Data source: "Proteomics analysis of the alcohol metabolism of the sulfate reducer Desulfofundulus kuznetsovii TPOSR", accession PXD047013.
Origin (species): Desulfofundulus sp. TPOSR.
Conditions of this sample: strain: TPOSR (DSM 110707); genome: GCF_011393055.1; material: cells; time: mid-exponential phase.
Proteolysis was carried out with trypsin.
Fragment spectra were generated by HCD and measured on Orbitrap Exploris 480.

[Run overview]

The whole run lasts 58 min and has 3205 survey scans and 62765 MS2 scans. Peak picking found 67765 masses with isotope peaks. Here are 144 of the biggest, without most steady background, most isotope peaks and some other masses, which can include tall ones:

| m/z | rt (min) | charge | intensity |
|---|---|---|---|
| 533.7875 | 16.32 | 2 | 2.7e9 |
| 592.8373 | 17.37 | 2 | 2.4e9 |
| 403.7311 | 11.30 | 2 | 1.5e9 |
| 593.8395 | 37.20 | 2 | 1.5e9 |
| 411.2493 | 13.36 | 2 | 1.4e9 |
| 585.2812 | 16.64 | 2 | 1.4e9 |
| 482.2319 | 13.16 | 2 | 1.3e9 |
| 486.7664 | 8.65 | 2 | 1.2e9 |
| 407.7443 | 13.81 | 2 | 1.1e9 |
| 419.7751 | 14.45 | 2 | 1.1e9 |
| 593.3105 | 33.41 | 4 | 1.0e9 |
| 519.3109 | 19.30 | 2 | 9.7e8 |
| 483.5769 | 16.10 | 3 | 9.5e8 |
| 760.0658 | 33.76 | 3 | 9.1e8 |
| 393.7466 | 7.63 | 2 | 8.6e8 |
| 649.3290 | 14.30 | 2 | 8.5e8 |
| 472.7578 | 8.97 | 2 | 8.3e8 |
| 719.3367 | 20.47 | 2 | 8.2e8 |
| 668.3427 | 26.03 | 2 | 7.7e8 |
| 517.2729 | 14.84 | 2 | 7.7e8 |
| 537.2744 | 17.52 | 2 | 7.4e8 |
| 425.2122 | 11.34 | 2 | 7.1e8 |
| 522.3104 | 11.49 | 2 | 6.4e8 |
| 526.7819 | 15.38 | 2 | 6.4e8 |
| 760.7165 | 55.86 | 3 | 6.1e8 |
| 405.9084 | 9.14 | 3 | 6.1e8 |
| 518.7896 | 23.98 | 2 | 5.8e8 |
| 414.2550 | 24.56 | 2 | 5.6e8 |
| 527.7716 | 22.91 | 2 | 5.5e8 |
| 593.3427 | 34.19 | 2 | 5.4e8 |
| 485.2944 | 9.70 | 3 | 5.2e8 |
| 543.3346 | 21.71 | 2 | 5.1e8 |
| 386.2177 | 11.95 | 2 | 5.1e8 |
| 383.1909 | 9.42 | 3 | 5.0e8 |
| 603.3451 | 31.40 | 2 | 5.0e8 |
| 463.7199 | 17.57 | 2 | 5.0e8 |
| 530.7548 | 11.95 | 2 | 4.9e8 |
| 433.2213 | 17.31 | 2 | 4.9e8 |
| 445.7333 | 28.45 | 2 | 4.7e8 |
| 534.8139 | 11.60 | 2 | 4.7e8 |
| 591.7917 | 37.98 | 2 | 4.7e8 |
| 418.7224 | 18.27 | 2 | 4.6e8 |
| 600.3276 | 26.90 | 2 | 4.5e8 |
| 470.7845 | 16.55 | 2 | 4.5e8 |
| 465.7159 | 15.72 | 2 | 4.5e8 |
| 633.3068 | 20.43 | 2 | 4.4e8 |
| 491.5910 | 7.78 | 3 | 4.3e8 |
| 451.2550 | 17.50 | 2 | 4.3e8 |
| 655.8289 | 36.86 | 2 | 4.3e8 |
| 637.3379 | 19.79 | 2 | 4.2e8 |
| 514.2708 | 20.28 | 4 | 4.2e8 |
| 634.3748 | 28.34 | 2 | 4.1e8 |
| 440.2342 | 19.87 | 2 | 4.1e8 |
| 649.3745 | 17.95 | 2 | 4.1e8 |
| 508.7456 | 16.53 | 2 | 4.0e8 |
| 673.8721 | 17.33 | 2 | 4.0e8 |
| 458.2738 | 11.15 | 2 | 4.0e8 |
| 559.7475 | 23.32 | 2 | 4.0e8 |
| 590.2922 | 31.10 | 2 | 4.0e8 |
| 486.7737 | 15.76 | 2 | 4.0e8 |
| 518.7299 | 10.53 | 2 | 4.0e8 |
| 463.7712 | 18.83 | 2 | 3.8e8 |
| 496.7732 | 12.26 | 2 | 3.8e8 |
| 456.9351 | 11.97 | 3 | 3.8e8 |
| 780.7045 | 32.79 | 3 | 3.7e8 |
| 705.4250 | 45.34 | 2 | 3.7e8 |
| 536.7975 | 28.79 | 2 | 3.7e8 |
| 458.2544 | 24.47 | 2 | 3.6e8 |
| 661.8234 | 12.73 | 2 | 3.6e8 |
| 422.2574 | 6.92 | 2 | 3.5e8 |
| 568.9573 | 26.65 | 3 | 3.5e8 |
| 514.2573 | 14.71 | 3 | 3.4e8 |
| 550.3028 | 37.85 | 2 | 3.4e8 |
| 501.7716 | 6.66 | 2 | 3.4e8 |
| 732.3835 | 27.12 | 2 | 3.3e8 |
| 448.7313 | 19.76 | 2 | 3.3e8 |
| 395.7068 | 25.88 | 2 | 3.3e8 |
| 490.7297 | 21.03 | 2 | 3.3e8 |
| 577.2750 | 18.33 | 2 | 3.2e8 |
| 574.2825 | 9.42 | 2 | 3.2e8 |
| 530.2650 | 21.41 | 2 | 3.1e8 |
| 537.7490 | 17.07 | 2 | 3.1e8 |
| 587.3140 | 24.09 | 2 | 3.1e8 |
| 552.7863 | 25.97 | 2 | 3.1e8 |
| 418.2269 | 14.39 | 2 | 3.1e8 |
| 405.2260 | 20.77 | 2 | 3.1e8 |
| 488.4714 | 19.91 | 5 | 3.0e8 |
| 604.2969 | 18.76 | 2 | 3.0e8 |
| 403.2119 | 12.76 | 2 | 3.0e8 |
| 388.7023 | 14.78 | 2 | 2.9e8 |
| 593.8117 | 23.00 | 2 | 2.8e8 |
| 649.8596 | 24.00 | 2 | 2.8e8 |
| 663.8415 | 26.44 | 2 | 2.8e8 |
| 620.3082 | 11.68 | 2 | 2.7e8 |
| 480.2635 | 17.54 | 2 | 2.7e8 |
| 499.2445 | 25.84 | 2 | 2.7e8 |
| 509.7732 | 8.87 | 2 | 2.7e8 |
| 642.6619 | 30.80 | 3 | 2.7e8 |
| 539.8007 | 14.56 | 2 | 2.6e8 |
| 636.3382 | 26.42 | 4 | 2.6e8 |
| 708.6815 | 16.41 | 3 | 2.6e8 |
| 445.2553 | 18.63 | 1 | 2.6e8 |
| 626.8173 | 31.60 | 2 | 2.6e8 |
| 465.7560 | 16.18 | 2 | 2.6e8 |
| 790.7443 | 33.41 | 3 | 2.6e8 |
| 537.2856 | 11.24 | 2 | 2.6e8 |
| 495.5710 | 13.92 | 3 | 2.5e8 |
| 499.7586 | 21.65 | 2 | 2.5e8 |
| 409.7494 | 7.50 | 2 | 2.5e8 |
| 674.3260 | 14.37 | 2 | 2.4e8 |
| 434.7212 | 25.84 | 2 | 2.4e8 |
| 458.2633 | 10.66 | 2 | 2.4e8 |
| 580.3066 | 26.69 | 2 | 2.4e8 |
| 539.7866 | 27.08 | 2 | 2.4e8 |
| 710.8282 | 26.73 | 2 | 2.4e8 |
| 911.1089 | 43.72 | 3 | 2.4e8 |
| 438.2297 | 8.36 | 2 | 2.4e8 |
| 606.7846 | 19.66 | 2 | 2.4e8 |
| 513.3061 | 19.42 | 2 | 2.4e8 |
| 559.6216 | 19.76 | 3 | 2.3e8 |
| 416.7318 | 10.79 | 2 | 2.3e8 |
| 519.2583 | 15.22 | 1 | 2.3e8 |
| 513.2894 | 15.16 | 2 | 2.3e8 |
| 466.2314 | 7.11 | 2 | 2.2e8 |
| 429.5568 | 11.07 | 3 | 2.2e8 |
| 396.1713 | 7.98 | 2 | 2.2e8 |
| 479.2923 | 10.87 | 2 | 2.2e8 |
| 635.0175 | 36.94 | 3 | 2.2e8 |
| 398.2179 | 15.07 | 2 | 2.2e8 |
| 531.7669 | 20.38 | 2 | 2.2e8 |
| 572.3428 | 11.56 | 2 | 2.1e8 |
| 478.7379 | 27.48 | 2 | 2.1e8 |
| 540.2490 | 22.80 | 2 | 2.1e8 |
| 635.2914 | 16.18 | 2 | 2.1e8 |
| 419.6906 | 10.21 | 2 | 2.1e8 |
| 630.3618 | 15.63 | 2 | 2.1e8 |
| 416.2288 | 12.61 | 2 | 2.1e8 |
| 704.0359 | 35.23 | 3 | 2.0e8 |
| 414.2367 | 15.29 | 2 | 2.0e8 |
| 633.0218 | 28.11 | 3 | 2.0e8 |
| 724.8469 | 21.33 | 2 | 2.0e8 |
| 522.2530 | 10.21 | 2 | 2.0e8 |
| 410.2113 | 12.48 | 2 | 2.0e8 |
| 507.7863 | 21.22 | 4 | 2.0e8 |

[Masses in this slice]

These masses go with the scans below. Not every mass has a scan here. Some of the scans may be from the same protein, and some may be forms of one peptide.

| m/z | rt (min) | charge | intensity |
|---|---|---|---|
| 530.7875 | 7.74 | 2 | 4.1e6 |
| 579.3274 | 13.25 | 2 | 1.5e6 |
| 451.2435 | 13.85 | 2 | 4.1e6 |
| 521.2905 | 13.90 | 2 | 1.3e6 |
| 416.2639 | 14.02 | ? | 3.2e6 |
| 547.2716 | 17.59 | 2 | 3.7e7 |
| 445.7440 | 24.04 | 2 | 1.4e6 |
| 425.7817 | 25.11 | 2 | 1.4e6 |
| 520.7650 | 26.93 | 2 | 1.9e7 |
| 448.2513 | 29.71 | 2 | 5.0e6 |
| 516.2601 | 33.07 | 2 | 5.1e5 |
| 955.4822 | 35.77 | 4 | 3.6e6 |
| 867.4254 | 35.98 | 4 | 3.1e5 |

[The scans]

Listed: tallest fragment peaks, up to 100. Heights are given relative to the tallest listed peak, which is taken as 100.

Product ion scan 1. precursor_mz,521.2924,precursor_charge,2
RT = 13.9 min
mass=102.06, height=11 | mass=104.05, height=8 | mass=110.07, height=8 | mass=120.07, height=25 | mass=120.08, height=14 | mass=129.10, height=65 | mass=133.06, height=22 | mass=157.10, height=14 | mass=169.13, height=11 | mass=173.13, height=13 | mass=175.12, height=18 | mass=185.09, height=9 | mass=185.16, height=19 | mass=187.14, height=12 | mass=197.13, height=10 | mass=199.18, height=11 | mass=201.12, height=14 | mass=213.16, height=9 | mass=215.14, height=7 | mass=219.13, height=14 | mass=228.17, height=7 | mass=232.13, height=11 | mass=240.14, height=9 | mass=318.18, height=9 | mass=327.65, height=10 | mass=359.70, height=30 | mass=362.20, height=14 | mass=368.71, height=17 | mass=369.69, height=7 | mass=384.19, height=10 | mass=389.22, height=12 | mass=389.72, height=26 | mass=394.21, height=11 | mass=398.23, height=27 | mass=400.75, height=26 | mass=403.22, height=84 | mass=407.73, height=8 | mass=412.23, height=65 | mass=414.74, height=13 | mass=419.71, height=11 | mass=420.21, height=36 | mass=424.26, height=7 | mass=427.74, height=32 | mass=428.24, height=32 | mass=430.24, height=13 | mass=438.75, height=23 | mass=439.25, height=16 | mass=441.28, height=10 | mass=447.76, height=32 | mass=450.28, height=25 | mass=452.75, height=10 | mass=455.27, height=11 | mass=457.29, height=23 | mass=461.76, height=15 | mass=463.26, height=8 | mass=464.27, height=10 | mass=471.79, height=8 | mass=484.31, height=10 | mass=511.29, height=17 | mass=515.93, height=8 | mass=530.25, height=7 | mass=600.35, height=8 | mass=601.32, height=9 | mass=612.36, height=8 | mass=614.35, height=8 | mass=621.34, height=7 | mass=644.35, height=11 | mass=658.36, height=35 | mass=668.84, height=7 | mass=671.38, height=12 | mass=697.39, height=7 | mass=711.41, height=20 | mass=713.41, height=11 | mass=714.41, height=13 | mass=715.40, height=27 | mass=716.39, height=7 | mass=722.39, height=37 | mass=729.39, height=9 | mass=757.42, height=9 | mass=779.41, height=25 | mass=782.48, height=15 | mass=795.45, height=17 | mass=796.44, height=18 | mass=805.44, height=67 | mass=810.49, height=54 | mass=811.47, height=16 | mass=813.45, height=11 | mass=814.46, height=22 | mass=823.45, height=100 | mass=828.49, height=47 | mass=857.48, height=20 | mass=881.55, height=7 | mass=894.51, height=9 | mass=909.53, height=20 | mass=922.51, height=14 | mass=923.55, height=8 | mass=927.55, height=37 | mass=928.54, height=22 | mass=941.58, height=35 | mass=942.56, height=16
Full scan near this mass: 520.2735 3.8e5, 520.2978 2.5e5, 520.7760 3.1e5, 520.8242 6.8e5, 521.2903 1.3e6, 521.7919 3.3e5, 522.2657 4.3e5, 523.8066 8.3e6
Fragment assignments: y1 (120.07); y2 (219.13); y6 (644.35); y8 (857.48); b2 (185.09); b5 (511.29); b7 (722.39); b8 (823.45); b8++ (412.23); b9 (922.51); b9++ (461.76); y1-H2O (102.06); y2-H2O (201.12); b8-H2O (805.44); b8-H2O++ (403.22); b9-H2O++ (452.75); a2 (157.10); a8 (795.45); a9 (894.51)
Peptide call: SPGRLPNTVT
Reliability: 98%
Protein: Histidine kinase (GFC01_09580, A0A6N7IR11, Desulfofundulus thermobenzoicus)

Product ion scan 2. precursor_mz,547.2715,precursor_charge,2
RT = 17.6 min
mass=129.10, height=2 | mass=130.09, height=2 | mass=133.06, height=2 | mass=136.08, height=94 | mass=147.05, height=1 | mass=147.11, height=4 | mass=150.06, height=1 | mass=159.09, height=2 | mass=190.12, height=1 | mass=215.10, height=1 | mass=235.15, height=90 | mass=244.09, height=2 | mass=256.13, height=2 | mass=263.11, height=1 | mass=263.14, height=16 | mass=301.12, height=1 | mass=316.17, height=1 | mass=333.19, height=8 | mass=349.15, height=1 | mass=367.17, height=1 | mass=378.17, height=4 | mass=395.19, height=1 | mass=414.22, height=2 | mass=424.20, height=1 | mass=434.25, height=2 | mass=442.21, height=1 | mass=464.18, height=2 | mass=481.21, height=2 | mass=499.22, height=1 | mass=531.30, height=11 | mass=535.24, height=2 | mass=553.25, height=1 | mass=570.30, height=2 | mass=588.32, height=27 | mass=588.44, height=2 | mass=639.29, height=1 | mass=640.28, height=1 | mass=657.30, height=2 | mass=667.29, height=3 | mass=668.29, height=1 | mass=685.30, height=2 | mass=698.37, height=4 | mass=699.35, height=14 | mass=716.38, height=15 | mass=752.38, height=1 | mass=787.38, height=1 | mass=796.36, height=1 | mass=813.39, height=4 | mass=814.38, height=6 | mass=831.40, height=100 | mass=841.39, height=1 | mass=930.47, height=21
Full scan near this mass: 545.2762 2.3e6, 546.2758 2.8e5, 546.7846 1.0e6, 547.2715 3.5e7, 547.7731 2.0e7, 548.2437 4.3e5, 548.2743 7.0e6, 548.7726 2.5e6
Fragment assignments: y1 (147.11); y2 (333.19); y3 (434.25); y4 (531.30); y5 (588.32); y6 (716.38); y7 (831.40); y8 (930.47); b2 (263.14); b3 (378.17); y1-H2O (129.10); y1-NH3 (130.09); y2-NH3 (316.17); y5-H2O (570.30); y6-NH3 (699.35); y7-H2O (813.39); y7-NH3 (814.38); a2 (235.15); int(VD) (215.10); int(DQ) (244.09); int(GPT) (256.13); int(DQG) (301.12); int(GPTW) (442.21); immonium Y (136.08); immonium W (159.09)
Peptide call: YVDQGPTWK
Reliability: 99%
Protein: Large ribosomal subunit protein uL22 (rplV, A0A1M6G8B6, Desulfofundulus thermosubterraneus)

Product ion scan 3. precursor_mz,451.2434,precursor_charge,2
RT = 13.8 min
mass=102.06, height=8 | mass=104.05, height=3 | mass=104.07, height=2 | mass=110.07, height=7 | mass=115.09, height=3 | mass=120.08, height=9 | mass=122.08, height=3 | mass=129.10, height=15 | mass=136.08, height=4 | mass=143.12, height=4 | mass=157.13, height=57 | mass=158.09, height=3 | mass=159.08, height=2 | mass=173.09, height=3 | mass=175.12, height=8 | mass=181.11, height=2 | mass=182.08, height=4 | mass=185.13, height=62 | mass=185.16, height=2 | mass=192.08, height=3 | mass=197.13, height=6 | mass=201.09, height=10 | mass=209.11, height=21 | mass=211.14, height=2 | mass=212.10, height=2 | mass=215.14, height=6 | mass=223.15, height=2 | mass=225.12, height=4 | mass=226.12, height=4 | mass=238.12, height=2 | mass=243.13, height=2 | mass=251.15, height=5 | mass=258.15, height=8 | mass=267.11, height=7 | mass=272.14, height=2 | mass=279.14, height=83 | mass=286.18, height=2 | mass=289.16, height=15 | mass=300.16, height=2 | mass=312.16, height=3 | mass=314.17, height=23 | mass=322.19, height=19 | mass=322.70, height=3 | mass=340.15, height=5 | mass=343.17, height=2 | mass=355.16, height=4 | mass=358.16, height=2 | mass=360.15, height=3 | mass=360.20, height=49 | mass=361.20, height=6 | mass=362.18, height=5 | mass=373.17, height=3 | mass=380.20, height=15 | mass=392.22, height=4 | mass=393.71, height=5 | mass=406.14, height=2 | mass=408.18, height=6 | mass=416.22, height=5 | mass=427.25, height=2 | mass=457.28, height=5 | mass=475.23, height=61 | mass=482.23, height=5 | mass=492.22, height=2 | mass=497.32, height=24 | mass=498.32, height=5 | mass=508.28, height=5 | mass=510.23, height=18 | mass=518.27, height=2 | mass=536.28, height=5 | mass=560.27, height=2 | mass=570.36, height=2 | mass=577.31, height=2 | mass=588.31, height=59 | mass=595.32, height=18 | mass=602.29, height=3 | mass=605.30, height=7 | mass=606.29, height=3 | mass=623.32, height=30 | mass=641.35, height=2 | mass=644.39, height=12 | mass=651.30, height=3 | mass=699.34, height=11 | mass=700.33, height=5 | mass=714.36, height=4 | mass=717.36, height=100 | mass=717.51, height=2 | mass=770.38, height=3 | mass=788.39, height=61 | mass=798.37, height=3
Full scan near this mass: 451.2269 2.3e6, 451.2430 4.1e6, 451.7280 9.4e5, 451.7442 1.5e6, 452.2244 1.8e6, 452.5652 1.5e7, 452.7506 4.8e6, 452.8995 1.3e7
Fragment assignments: y1 (175.12); y3 (289.16); y4 (360.20); y5 (475.23); y5++ (238.12); y6 (588.31); y7 (717.36); y8 (788.39); b2 (185.13); b3 (314.17); b4 (427.25); y1-NH3 (158.09); y3-NH3 (272.14); y4-NH3 (343.17); y7-H2O (699.34); y7-NH3 (700.33); y8-H2O (770.38); a2 (157.13); a3 (286.18); int(AE-CO) (173.09); int(AE) (201.09); immonium E (102.06)
Peptide call: LAELDAGGR
Reliability: 99%
Protein: DUF1638 domain-containing protein (SAMN02745219_01781, A0A1M6GPN2, Desulfofundulus thermosubterraneus)

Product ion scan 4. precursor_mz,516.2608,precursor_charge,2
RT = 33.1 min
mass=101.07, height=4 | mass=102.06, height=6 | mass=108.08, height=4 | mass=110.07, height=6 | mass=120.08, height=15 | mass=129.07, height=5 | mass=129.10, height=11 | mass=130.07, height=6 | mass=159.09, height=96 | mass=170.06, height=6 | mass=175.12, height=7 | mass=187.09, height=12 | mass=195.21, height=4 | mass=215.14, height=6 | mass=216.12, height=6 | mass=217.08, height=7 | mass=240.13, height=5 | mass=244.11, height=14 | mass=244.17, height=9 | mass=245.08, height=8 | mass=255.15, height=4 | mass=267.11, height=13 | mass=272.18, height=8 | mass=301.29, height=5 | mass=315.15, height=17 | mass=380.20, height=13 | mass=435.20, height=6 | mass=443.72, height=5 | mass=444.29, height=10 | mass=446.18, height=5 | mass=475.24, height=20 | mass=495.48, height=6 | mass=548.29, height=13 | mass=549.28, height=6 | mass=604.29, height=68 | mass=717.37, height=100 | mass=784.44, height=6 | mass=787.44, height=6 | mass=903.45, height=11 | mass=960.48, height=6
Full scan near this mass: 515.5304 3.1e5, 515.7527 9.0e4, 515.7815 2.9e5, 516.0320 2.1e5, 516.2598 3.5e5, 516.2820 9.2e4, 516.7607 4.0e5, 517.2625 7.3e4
Fragment assignments: y1 (175.12); y3 (475.24); y4 (604.29); y5 (717.37); y6 (903.45); y7 (960.48); b2 (129.07); b3 (315.15); y6-NH3++ (443.72); a2 (101.07); int(GW-CO) (216.12); int(GW) (244.11); immonium E (102.06); immonium W (159.09)
Peptide call: AGWLENWR
Reliability: 99%
Protein: DUF1638 domain-containing protein (SAMN02745219_01781, A0A1M6GPN2, Desulfofundulus thermosubterraneus)

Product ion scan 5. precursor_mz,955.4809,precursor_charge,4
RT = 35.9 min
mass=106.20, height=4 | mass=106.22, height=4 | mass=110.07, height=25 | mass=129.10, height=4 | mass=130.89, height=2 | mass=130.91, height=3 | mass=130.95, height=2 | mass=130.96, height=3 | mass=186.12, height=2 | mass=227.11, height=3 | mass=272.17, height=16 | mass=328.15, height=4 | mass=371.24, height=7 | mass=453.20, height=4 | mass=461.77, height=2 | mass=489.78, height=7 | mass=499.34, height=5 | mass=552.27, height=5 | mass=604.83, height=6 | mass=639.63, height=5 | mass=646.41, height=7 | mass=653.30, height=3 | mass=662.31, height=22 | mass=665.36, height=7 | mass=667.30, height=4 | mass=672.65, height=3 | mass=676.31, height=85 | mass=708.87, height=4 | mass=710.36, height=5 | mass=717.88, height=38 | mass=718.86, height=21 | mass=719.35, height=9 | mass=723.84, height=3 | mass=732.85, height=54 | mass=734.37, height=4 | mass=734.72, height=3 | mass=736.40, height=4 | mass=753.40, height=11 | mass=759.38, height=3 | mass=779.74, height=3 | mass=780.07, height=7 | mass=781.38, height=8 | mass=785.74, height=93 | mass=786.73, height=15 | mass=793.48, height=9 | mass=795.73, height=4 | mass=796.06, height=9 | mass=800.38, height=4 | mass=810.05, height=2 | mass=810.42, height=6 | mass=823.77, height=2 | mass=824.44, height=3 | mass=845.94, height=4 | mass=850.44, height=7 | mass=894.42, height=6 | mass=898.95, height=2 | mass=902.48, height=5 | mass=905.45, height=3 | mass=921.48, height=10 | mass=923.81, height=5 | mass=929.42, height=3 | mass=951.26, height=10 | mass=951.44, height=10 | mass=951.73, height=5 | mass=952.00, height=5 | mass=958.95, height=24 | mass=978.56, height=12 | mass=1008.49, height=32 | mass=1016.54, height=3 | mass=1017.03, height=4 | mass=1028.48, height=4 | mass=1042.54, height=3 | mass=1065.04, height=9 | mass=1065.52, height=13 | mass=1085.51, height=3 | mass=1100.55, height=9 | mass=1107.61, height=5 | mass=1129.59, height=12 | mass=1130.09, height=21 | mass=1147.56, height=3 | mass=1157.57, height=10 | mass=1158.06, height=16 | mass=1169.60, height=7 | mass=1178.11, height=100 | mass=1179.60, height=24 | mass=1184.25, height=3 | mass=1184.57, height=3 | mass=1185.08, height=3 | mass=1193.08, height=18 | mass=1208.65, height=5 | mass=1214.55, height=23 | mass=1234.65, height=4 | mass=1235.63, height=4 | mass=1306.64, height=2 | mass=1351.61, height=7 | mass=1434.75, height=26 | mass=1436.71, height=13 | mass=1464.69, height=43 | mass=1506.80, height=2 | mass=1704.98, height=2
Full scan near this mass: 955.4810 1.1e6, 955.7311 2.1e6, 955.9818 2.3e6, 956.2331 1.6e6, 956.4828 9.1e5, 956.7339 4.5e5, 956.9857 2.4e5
Fragment assignments: y2 (272.17); y3 (371.24); y3++ (186.12); y4 (499.34); y5 (646.41); y6 (793.48); y8 (978.56); y8++ (489.78); y9 (1107.61); y10 (1208.65); y10++ (604.83); y12 (1434.75); y12++ (717.88); y13++ (753.40); y14++ (810.42); y15++ (845.94); y16++ (902.48); y18++ (1016.54); y20++ (1129.59); y21++ (1178.11); y21+++ (785.74); y22++ (1234.65); y32+++ (1235.63); b6 (800.38); b7 (929.42); b8 (1028.48); b9 (1085.51); b10 (1214.55); b11 (1351.61); b11++ (676.31); b12 (1464.69); b12++ (732.85); b13++ (781.38); b15++ (894.42); b16++ (958.95); b16+++ (639.63); b17++ (1008.49); b17+++ (672.65); b18++ (1065.04); b18+++ (710.36); b19++ (1100.55); b20++ (1157.57); b21++ (1193.08); b21+++ (795.73); y12-H2O++ (708.87); y21-NH3++ (1169.60); b11-H2O++ (667.30); b12-H2O++ (723.84); b21-NH3++ (1184.57); a12 (1436.71); int(PE) (227.11); int(PET) (328.15); int(PPEE) (453.20); int(PPEEV) (552.27); int(PPEEVL) (665.36); immonium H (110.07); b21+++ isotope (796.06); y20++ isotope (1130.09); b20++ isotope (1158.06)
Peptide call: NVWREDEVGEHLPPEEVLANAPETEGQFFKVPR
Reliability: 99%
Protein: Aspartyl/glutamyl-tRNA(Asn/Gln) amidotransferase subunit C (gatC, A0A1M6IU07, Desulfofundulus thermosubterraneus)

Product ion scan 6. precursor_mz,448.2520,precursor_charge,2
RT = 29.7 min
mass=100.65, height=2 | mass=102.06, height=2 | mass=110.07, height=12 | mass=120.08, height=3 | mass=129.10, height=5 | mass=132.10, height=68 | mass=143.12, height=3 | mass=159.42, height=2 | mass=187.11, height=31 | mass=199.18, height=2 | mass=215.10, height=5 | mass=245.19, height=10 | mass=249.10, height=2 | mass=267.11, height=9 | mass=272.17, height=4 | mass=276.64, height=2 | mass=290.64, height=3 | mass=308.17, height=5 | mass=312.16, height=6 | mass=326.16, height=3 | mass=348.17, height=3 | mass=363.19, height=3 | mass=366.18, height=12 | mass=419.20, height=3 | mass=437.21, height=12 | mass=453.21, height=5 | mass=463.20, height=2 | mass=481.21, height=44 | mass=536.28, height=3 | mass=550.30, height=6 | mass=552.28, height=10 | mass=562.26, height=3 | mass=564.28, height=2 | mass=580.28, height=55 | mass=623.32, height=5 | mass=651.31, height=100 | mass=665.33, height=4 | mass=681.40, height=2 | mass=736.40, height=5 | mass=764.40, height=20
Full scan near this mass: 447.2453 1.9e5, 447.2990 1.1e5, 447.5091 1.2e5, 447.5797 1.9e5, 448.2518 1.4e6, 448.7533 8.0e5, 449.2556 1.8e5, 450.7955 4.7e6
Fragment assignments: y1 (132.10); y2 (245.19); y6 (681.40); b2 (215.10); b4 (481.21); b5 (580.28); b5++ (290.64); b6 (651.31); b6++ (326.16); b7 (764.40); b4-H2O (463.20); b5-H2O (562.26); a2 (187.11); a4 (453.21); a5 (552.28); a6 (623.32); a7 (736.40); int(EH-H2O) (249.10); int(EH) (267.11); int(HVA) (308.17); int(VEH-H2O) (348.17); int(VEH) (366.18); int(EHVA) (437.21); immonium E (102.06); immonium H (110.07)
Peptide call: DVEHVALL
Reliability: 95%
Protein: Aspartyl/glutamyl-tRNA(Asn/Gln) amidotransferase subunit C (gatC, A0A1M6IU07, Desulfofundulus thermosubterraneus)

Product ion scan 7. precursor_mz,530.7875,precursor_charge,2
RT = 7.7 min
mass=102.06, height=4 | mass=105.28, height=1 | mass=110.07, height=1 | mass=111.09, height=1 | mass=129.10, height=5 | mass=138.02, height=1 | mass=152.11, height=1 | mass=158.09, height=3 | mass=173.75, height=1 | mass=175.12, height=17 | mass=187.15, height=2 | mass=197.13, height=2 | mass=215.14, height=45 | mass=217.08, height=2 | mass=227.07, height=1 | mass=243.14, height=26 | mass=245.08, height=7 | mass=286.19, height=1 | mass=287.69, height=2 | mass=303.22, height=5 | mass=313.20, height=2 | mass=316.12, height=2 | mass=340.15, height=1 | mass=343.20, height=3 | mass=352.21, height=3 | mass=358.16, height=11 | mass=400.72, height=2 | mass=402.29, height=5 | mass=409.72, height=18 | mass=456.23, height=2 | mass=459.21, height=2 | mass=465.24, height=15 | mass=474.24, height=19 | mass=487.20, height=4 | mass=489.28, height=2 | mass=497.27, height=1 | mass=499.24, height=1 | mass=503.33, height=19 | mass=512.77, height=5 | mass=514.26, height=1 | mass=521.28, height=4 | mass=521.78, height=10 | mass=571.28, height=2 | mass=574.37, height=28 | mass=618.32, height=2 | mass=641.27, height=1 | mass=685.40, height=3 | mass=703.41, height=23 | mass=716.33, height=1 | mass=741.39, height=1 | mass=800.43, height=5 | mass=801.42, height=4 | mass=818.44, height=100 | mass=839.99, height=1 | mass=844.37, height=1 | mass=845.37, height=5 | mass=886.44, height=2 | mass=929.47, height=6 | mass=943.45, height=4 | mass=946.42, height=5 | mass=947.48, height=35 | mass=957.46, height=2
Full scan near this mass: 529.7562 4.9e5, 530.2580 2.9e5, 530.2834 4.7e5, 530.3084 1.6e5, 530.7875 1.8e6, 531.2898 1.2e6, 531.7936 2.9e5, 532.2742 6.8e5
Fragment assignments: y1 (175.12); y2 (303.22); y3 (402.29); y4 (503.33); y5 (574.37); y5++ (287.69); y6 (703.41); y6++ (352.21); y7 (818.44); y7++ (409.72); y8 (947.48); y8++ (474.24); b2 (243.14); b3 (358.16); b4 (487.20); y1-NH3 (158.09); y2-NH3 (286.19); y6-H2O (685.40); y6-H2O++ (343.20); y7-H2O (800.43); y7-NH3 (801.42); y7-H2O++ (400.72); y8-H2O (929.47); y8-H2O++ (465.24); b3-H2O (340.15); a2 (215.14); a4 (459.21); precursor-H2O++ (521.78); int(ED-CO) (217.08); int(ED-H2O) (227.07); int(ED) (245.08); int(DEA) (316.12); immonium E (102.06)
Peptide call: LEDEATVKR
Reliability: 99%
Protein: LexA repressor (lexA, A0A1M6BKH9, Desulfofundulus thermosubterraneus)

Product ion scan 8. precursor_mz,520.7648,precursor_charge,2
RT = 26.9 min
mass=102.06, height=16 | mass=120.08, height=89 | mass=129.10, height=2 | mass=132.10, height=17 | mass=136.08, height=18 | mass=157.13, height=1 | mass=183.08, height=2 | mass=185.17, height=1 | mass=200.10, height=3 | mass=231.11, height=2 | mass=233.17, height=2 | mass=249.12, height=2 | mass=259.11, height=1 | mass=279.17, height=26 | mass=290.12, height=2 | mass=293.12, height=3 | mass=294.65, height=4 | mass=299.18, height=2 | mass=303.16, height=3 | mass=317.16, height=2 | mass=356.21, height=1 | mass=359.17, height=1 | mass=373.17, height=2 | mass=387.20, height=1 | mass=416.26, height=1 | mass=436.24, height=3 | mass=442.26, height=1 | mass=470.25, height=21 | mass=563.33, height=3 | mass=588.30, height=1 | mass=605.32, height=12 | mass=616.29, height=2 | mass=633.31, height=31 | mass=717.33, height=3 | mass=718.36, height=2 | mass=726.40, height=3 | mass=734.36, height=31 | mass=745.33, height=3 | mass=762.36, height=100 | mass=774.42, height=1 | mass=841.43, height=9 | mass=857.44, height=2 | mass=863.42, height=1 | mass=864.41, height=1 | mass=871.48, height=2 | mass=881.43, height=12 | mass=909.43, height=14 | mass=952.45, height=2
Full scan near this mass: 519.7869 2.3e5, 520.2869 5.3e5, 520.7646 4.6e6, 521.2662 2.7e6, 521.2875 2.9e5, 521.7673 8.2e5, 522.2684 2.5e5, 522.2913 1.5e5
Fragment assignments: y1 (132.10); y3 (416.26); y4 (563.33); y5 (726.40); y6 (841.43); b2 (200.10); b7 (909.43); y7-NH3 (952.45); b2-NH3 (183.08); a7 (881.43); immonium F (120.08); immonium Y (136.08)
Peptide call: AQDYFQRL
Reliability: 75%
Also possible: other (25%)
Protein: a variant or close relative of Protein GrpE (grpE, A0A1M6AB82, Desulfofundulus thermosubterraneus), if the peptide is right

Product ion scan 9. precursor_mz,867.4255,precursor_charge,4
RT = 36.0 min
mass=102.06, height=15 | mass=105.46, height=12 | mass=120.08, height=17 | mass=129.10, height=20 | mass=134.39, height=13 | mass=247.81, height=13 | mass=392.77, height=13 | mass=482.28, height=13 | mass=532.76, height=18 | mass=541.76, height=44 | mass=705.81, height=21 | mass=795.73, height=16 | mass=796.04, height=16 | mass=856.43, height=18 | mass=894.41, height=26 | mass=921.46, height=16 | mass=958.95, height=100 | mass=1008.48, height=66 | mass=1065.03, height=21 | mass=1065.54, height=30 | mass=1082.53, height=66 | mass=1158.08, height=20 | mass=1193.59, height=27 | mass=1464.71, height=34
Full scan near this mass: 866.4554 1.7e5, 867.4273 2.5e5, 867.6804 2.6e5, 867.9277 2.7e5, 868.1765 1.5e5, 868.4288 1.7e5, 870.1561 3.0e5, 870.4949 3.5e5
Against scan 5, this peptide measures about 352.22 Da lighter. The peaks in common include that scan's b12, b15++, b16++, b17++, b18++ and b21+++. Moved by the same mass, divided by the ion's charge: scan 5's y10 to 856.43 (y7 here), y12 to 1082.53 (y9 here), y12++ to 541.76 (y9++ here).
Fragment assignments: y7 (856.43); y9 (1082.53); y9++ (541.76); b12 (1464.71); b15++ (894.41); b16++ (958.95); b17++ (1008.48); b18++ (1065.03); b21+++ (795.73); y1-H2O (129.10); y9-H2O++ (532.76); immonium E (102.06); immonium F (120.08); b18++ isotope (1065.54)
Peptide call: NVWREDEVGEHLPPEEVLANAPETEGQFFK
Reliability: 60%
Also possible: other (40%)
Protein: Aspartyl/glutamyl-tRNA(Asn/Gln) amidotransferase subunit C (gatC, A0A1M6IU07, Desulfofundulus thermosubterraneus), if the peptide is right

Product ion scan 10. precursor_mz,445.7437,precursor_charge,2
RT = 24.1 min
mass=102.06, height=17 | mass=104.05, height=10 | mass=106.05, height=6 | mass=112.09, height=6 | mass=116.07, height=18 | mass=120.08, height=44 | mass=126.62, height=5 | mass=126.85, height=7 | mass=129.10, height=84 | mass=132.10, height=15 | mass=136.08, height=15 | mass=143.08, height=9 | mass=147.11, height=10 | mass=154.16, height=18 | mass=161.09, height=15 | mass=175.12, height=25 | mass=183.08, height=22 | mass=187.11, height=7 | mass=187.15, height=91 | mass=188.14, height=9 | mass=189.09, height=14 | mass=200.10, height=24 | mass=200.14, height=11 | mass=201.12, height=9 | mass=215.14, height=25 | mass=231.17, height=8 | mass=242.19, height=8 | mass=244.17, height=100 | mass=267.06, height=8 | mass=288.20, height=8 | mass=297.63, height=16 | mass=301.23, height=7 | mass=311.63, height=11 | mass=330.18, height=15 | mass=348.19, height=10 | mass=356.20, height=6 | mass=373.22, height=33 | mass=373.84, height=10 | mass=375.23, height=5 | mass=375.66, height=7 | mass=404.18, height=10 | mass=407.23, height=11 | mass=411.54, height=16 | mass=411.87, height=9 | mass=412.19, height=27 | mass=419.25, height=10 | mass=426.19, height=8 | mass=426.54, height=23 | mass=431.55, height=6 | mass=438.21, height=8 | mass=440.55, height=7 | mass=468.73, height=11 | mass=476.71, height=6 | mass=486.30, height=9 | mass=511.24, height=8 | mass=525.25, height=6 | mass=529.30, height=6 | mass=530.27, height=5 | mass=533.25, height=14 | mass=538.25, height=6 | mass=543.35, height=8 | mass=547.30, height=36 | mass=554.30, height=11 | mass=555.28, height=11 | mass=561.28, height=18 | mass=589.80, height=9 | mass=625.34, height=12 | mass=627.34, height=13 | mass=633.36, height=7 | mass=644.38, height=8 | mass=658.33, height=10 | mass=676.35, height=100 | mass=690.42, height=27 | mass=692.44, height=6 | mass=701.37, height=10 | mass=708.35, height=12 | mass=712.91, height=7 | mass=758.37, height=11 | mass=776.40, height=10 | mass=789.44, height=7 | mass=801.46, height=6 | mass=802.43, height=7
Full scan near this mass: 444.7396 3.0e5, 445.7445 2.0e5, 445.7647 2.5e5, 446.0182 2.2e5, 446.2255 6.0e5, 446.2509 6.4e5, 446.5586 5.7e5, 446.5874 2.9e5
Fragment assignments: y1 (175.12); y2 (288.20); y3 (419.25); y4 (547.30); y5 (676.35); y6 (789.44); b2 (215.14); y4-NH3 (530.27); y5-H2O (658.33); a2 (187.15); immonium E (102.06); immonium M (104.05); immonium R-NH3 (112.09)
Peptide call: TLEQMLR
Reliability: 99%
Protein: Transcription elongation factor GreA (greA, A0A1M6JXJ7, Desulfofundulus thermosubterraneus)

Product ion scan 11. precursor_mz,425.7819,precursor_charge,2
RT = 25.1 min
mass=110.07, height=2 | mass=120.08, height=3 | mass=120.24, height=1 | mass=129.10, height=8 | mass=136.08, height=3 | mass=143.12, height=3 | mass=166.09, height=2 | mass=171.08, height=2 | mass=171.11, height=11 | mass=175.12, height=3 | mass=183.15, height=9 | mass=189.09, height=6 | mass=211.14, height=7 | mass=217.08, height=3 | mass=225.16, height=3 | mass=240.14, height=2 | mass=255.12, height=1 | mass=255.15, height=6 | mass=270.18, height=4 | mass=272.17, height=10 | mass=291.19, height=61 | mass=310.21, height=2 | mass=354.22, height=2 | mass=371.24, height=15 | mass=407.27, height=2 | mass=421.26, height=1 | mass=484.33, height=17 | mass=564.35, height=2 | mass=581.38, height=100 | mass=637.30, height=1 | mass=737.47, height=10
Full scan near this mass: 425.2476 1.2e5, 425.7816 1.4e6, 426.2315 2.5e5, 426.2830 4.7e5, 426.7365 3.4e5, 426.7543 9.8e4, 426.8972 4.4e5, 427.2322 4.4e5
Fragment assignments: y1 (175.12); y2 (272.17); y3 (371.24); y4 (484.33); y5 (581.38); y5++ (291.19); y7 (737.47); b2 (171.11); b3 (270.18); y2-NH3 (255.15); y3-NH3 (354.22); y5-NH3 (564.35); a2 (143.12); int(PL-CO) (183.15); int(PL) (211.14); int(VPL) (310.21); int(PLVP) (407.27)
Peptide call: LGVPLVPR
Reliability: 99%
Protein: Putative SAM-dependent methyltransferase (SAMN02745219_00447, A0A1M6BN23, Desulfofundulus thermosubterraneus)

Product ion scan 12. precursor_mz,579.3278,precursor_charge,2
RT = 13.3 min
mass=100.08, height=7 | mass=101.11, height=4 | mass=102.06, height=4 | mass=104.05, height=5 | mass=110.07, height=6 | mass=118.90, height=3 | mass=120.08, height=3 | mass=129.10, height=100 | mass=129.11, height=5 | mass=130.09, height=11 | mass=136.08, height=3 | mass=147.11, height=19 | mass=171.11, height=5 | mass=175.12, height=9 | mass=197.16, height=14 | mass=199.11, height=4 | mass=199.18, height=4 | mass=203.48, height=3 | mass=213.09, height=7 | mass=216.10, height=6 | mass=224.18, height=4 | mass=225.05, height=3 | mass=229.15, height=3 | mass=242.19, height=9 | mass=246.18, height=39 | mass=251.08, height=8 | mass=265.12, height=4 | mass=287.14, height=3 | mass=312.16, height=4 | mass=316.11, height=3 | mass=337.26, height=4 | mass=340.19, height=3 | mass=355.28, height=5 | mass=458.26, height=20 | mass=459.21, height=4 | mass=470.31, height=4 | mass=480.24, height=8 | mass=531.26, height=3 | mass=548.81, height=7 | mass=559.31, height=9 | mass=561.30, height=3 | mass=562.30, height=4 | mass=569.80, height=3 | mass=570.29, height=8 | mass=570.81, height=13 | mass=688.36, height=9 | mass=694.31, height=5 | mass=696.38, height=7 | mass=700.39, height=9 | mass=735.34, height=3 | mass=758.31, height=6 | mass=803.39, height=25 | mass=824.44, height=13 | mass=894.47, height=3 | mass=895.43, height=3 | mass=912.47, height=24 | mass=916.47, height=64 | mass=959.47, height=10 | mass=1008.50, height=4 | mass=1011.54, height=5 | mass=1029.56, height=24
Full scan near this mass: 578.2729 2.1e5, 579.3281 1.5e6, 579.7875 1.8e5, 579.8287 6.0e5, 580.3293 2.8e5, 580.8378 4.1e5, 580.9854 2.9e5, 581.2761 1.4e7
Fragment assignments: none
Peptide call: no confident match

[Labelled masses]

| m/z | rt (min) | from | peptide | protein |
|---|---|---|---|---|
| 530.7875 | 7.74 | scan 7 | LEDEATVKR | lexA |
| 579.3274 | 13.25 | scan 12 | unknown | - |
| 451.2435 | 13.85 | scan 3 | LAELDAGGR | DUF1638 domain-containing protein (A0A1M6GPN2) |
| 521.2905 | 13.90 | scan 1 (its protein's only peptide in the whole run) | SPGRLPNTVT | Histidine kinase (A0A6N7IR11) (rests on one peptide) |
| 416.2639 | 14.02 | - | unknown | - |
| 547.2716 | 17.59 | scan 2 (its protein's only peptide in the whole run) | YVDQGPTWK | rplV (rests on one peptide) |
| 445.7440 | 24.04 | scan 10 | TLEQMLR | greA |
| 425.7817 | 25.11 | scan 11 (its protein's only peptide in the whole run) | LGVPLVPR | Putative SAM-dependent methyltransferase (A0A1M6BN23) (rests on one peptide) |
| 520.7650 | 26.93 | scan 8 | AQDYFQRL (uncertain) | a variant or close relative of grpE, if the peptide is right |
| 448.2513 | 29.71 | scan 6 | DVEHVALL | gatC |
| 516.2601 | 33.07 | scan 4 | AGWLENWR | DUF1638 domain-containing protein (A0A1M6GPN2) |
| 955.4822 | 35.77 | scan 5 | NVWREDEVGEHLPPEEVLANAPETEGQFFKVPR | gatC |
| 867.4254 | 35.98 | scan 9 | NVWREDEVGEHLPPEEVLANAPETEGQFFK (uncertain) | gatC, if the peptide is right |

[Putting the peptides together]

- Scans 3 and 4: 2 peptides of DUF1638 domain-containing protein (SAMN02745219_01781, A0A1M6GPN2, Desulfofundulus thermosubterraneus). These scans cover residues 94-102 and 108-115 of its 188 residues.
- Scans 5 and 6: 2 peptides of Aspartyl/glutamyl-tRNA(Asn/Gln) amidotransferase subunit C (gatC, A0A1M6IU07, Desulfofundulus thermosubterraneus). These scans cover residues 6-13 and 59-91 of its 93 residues. Scan 9 may belong here too.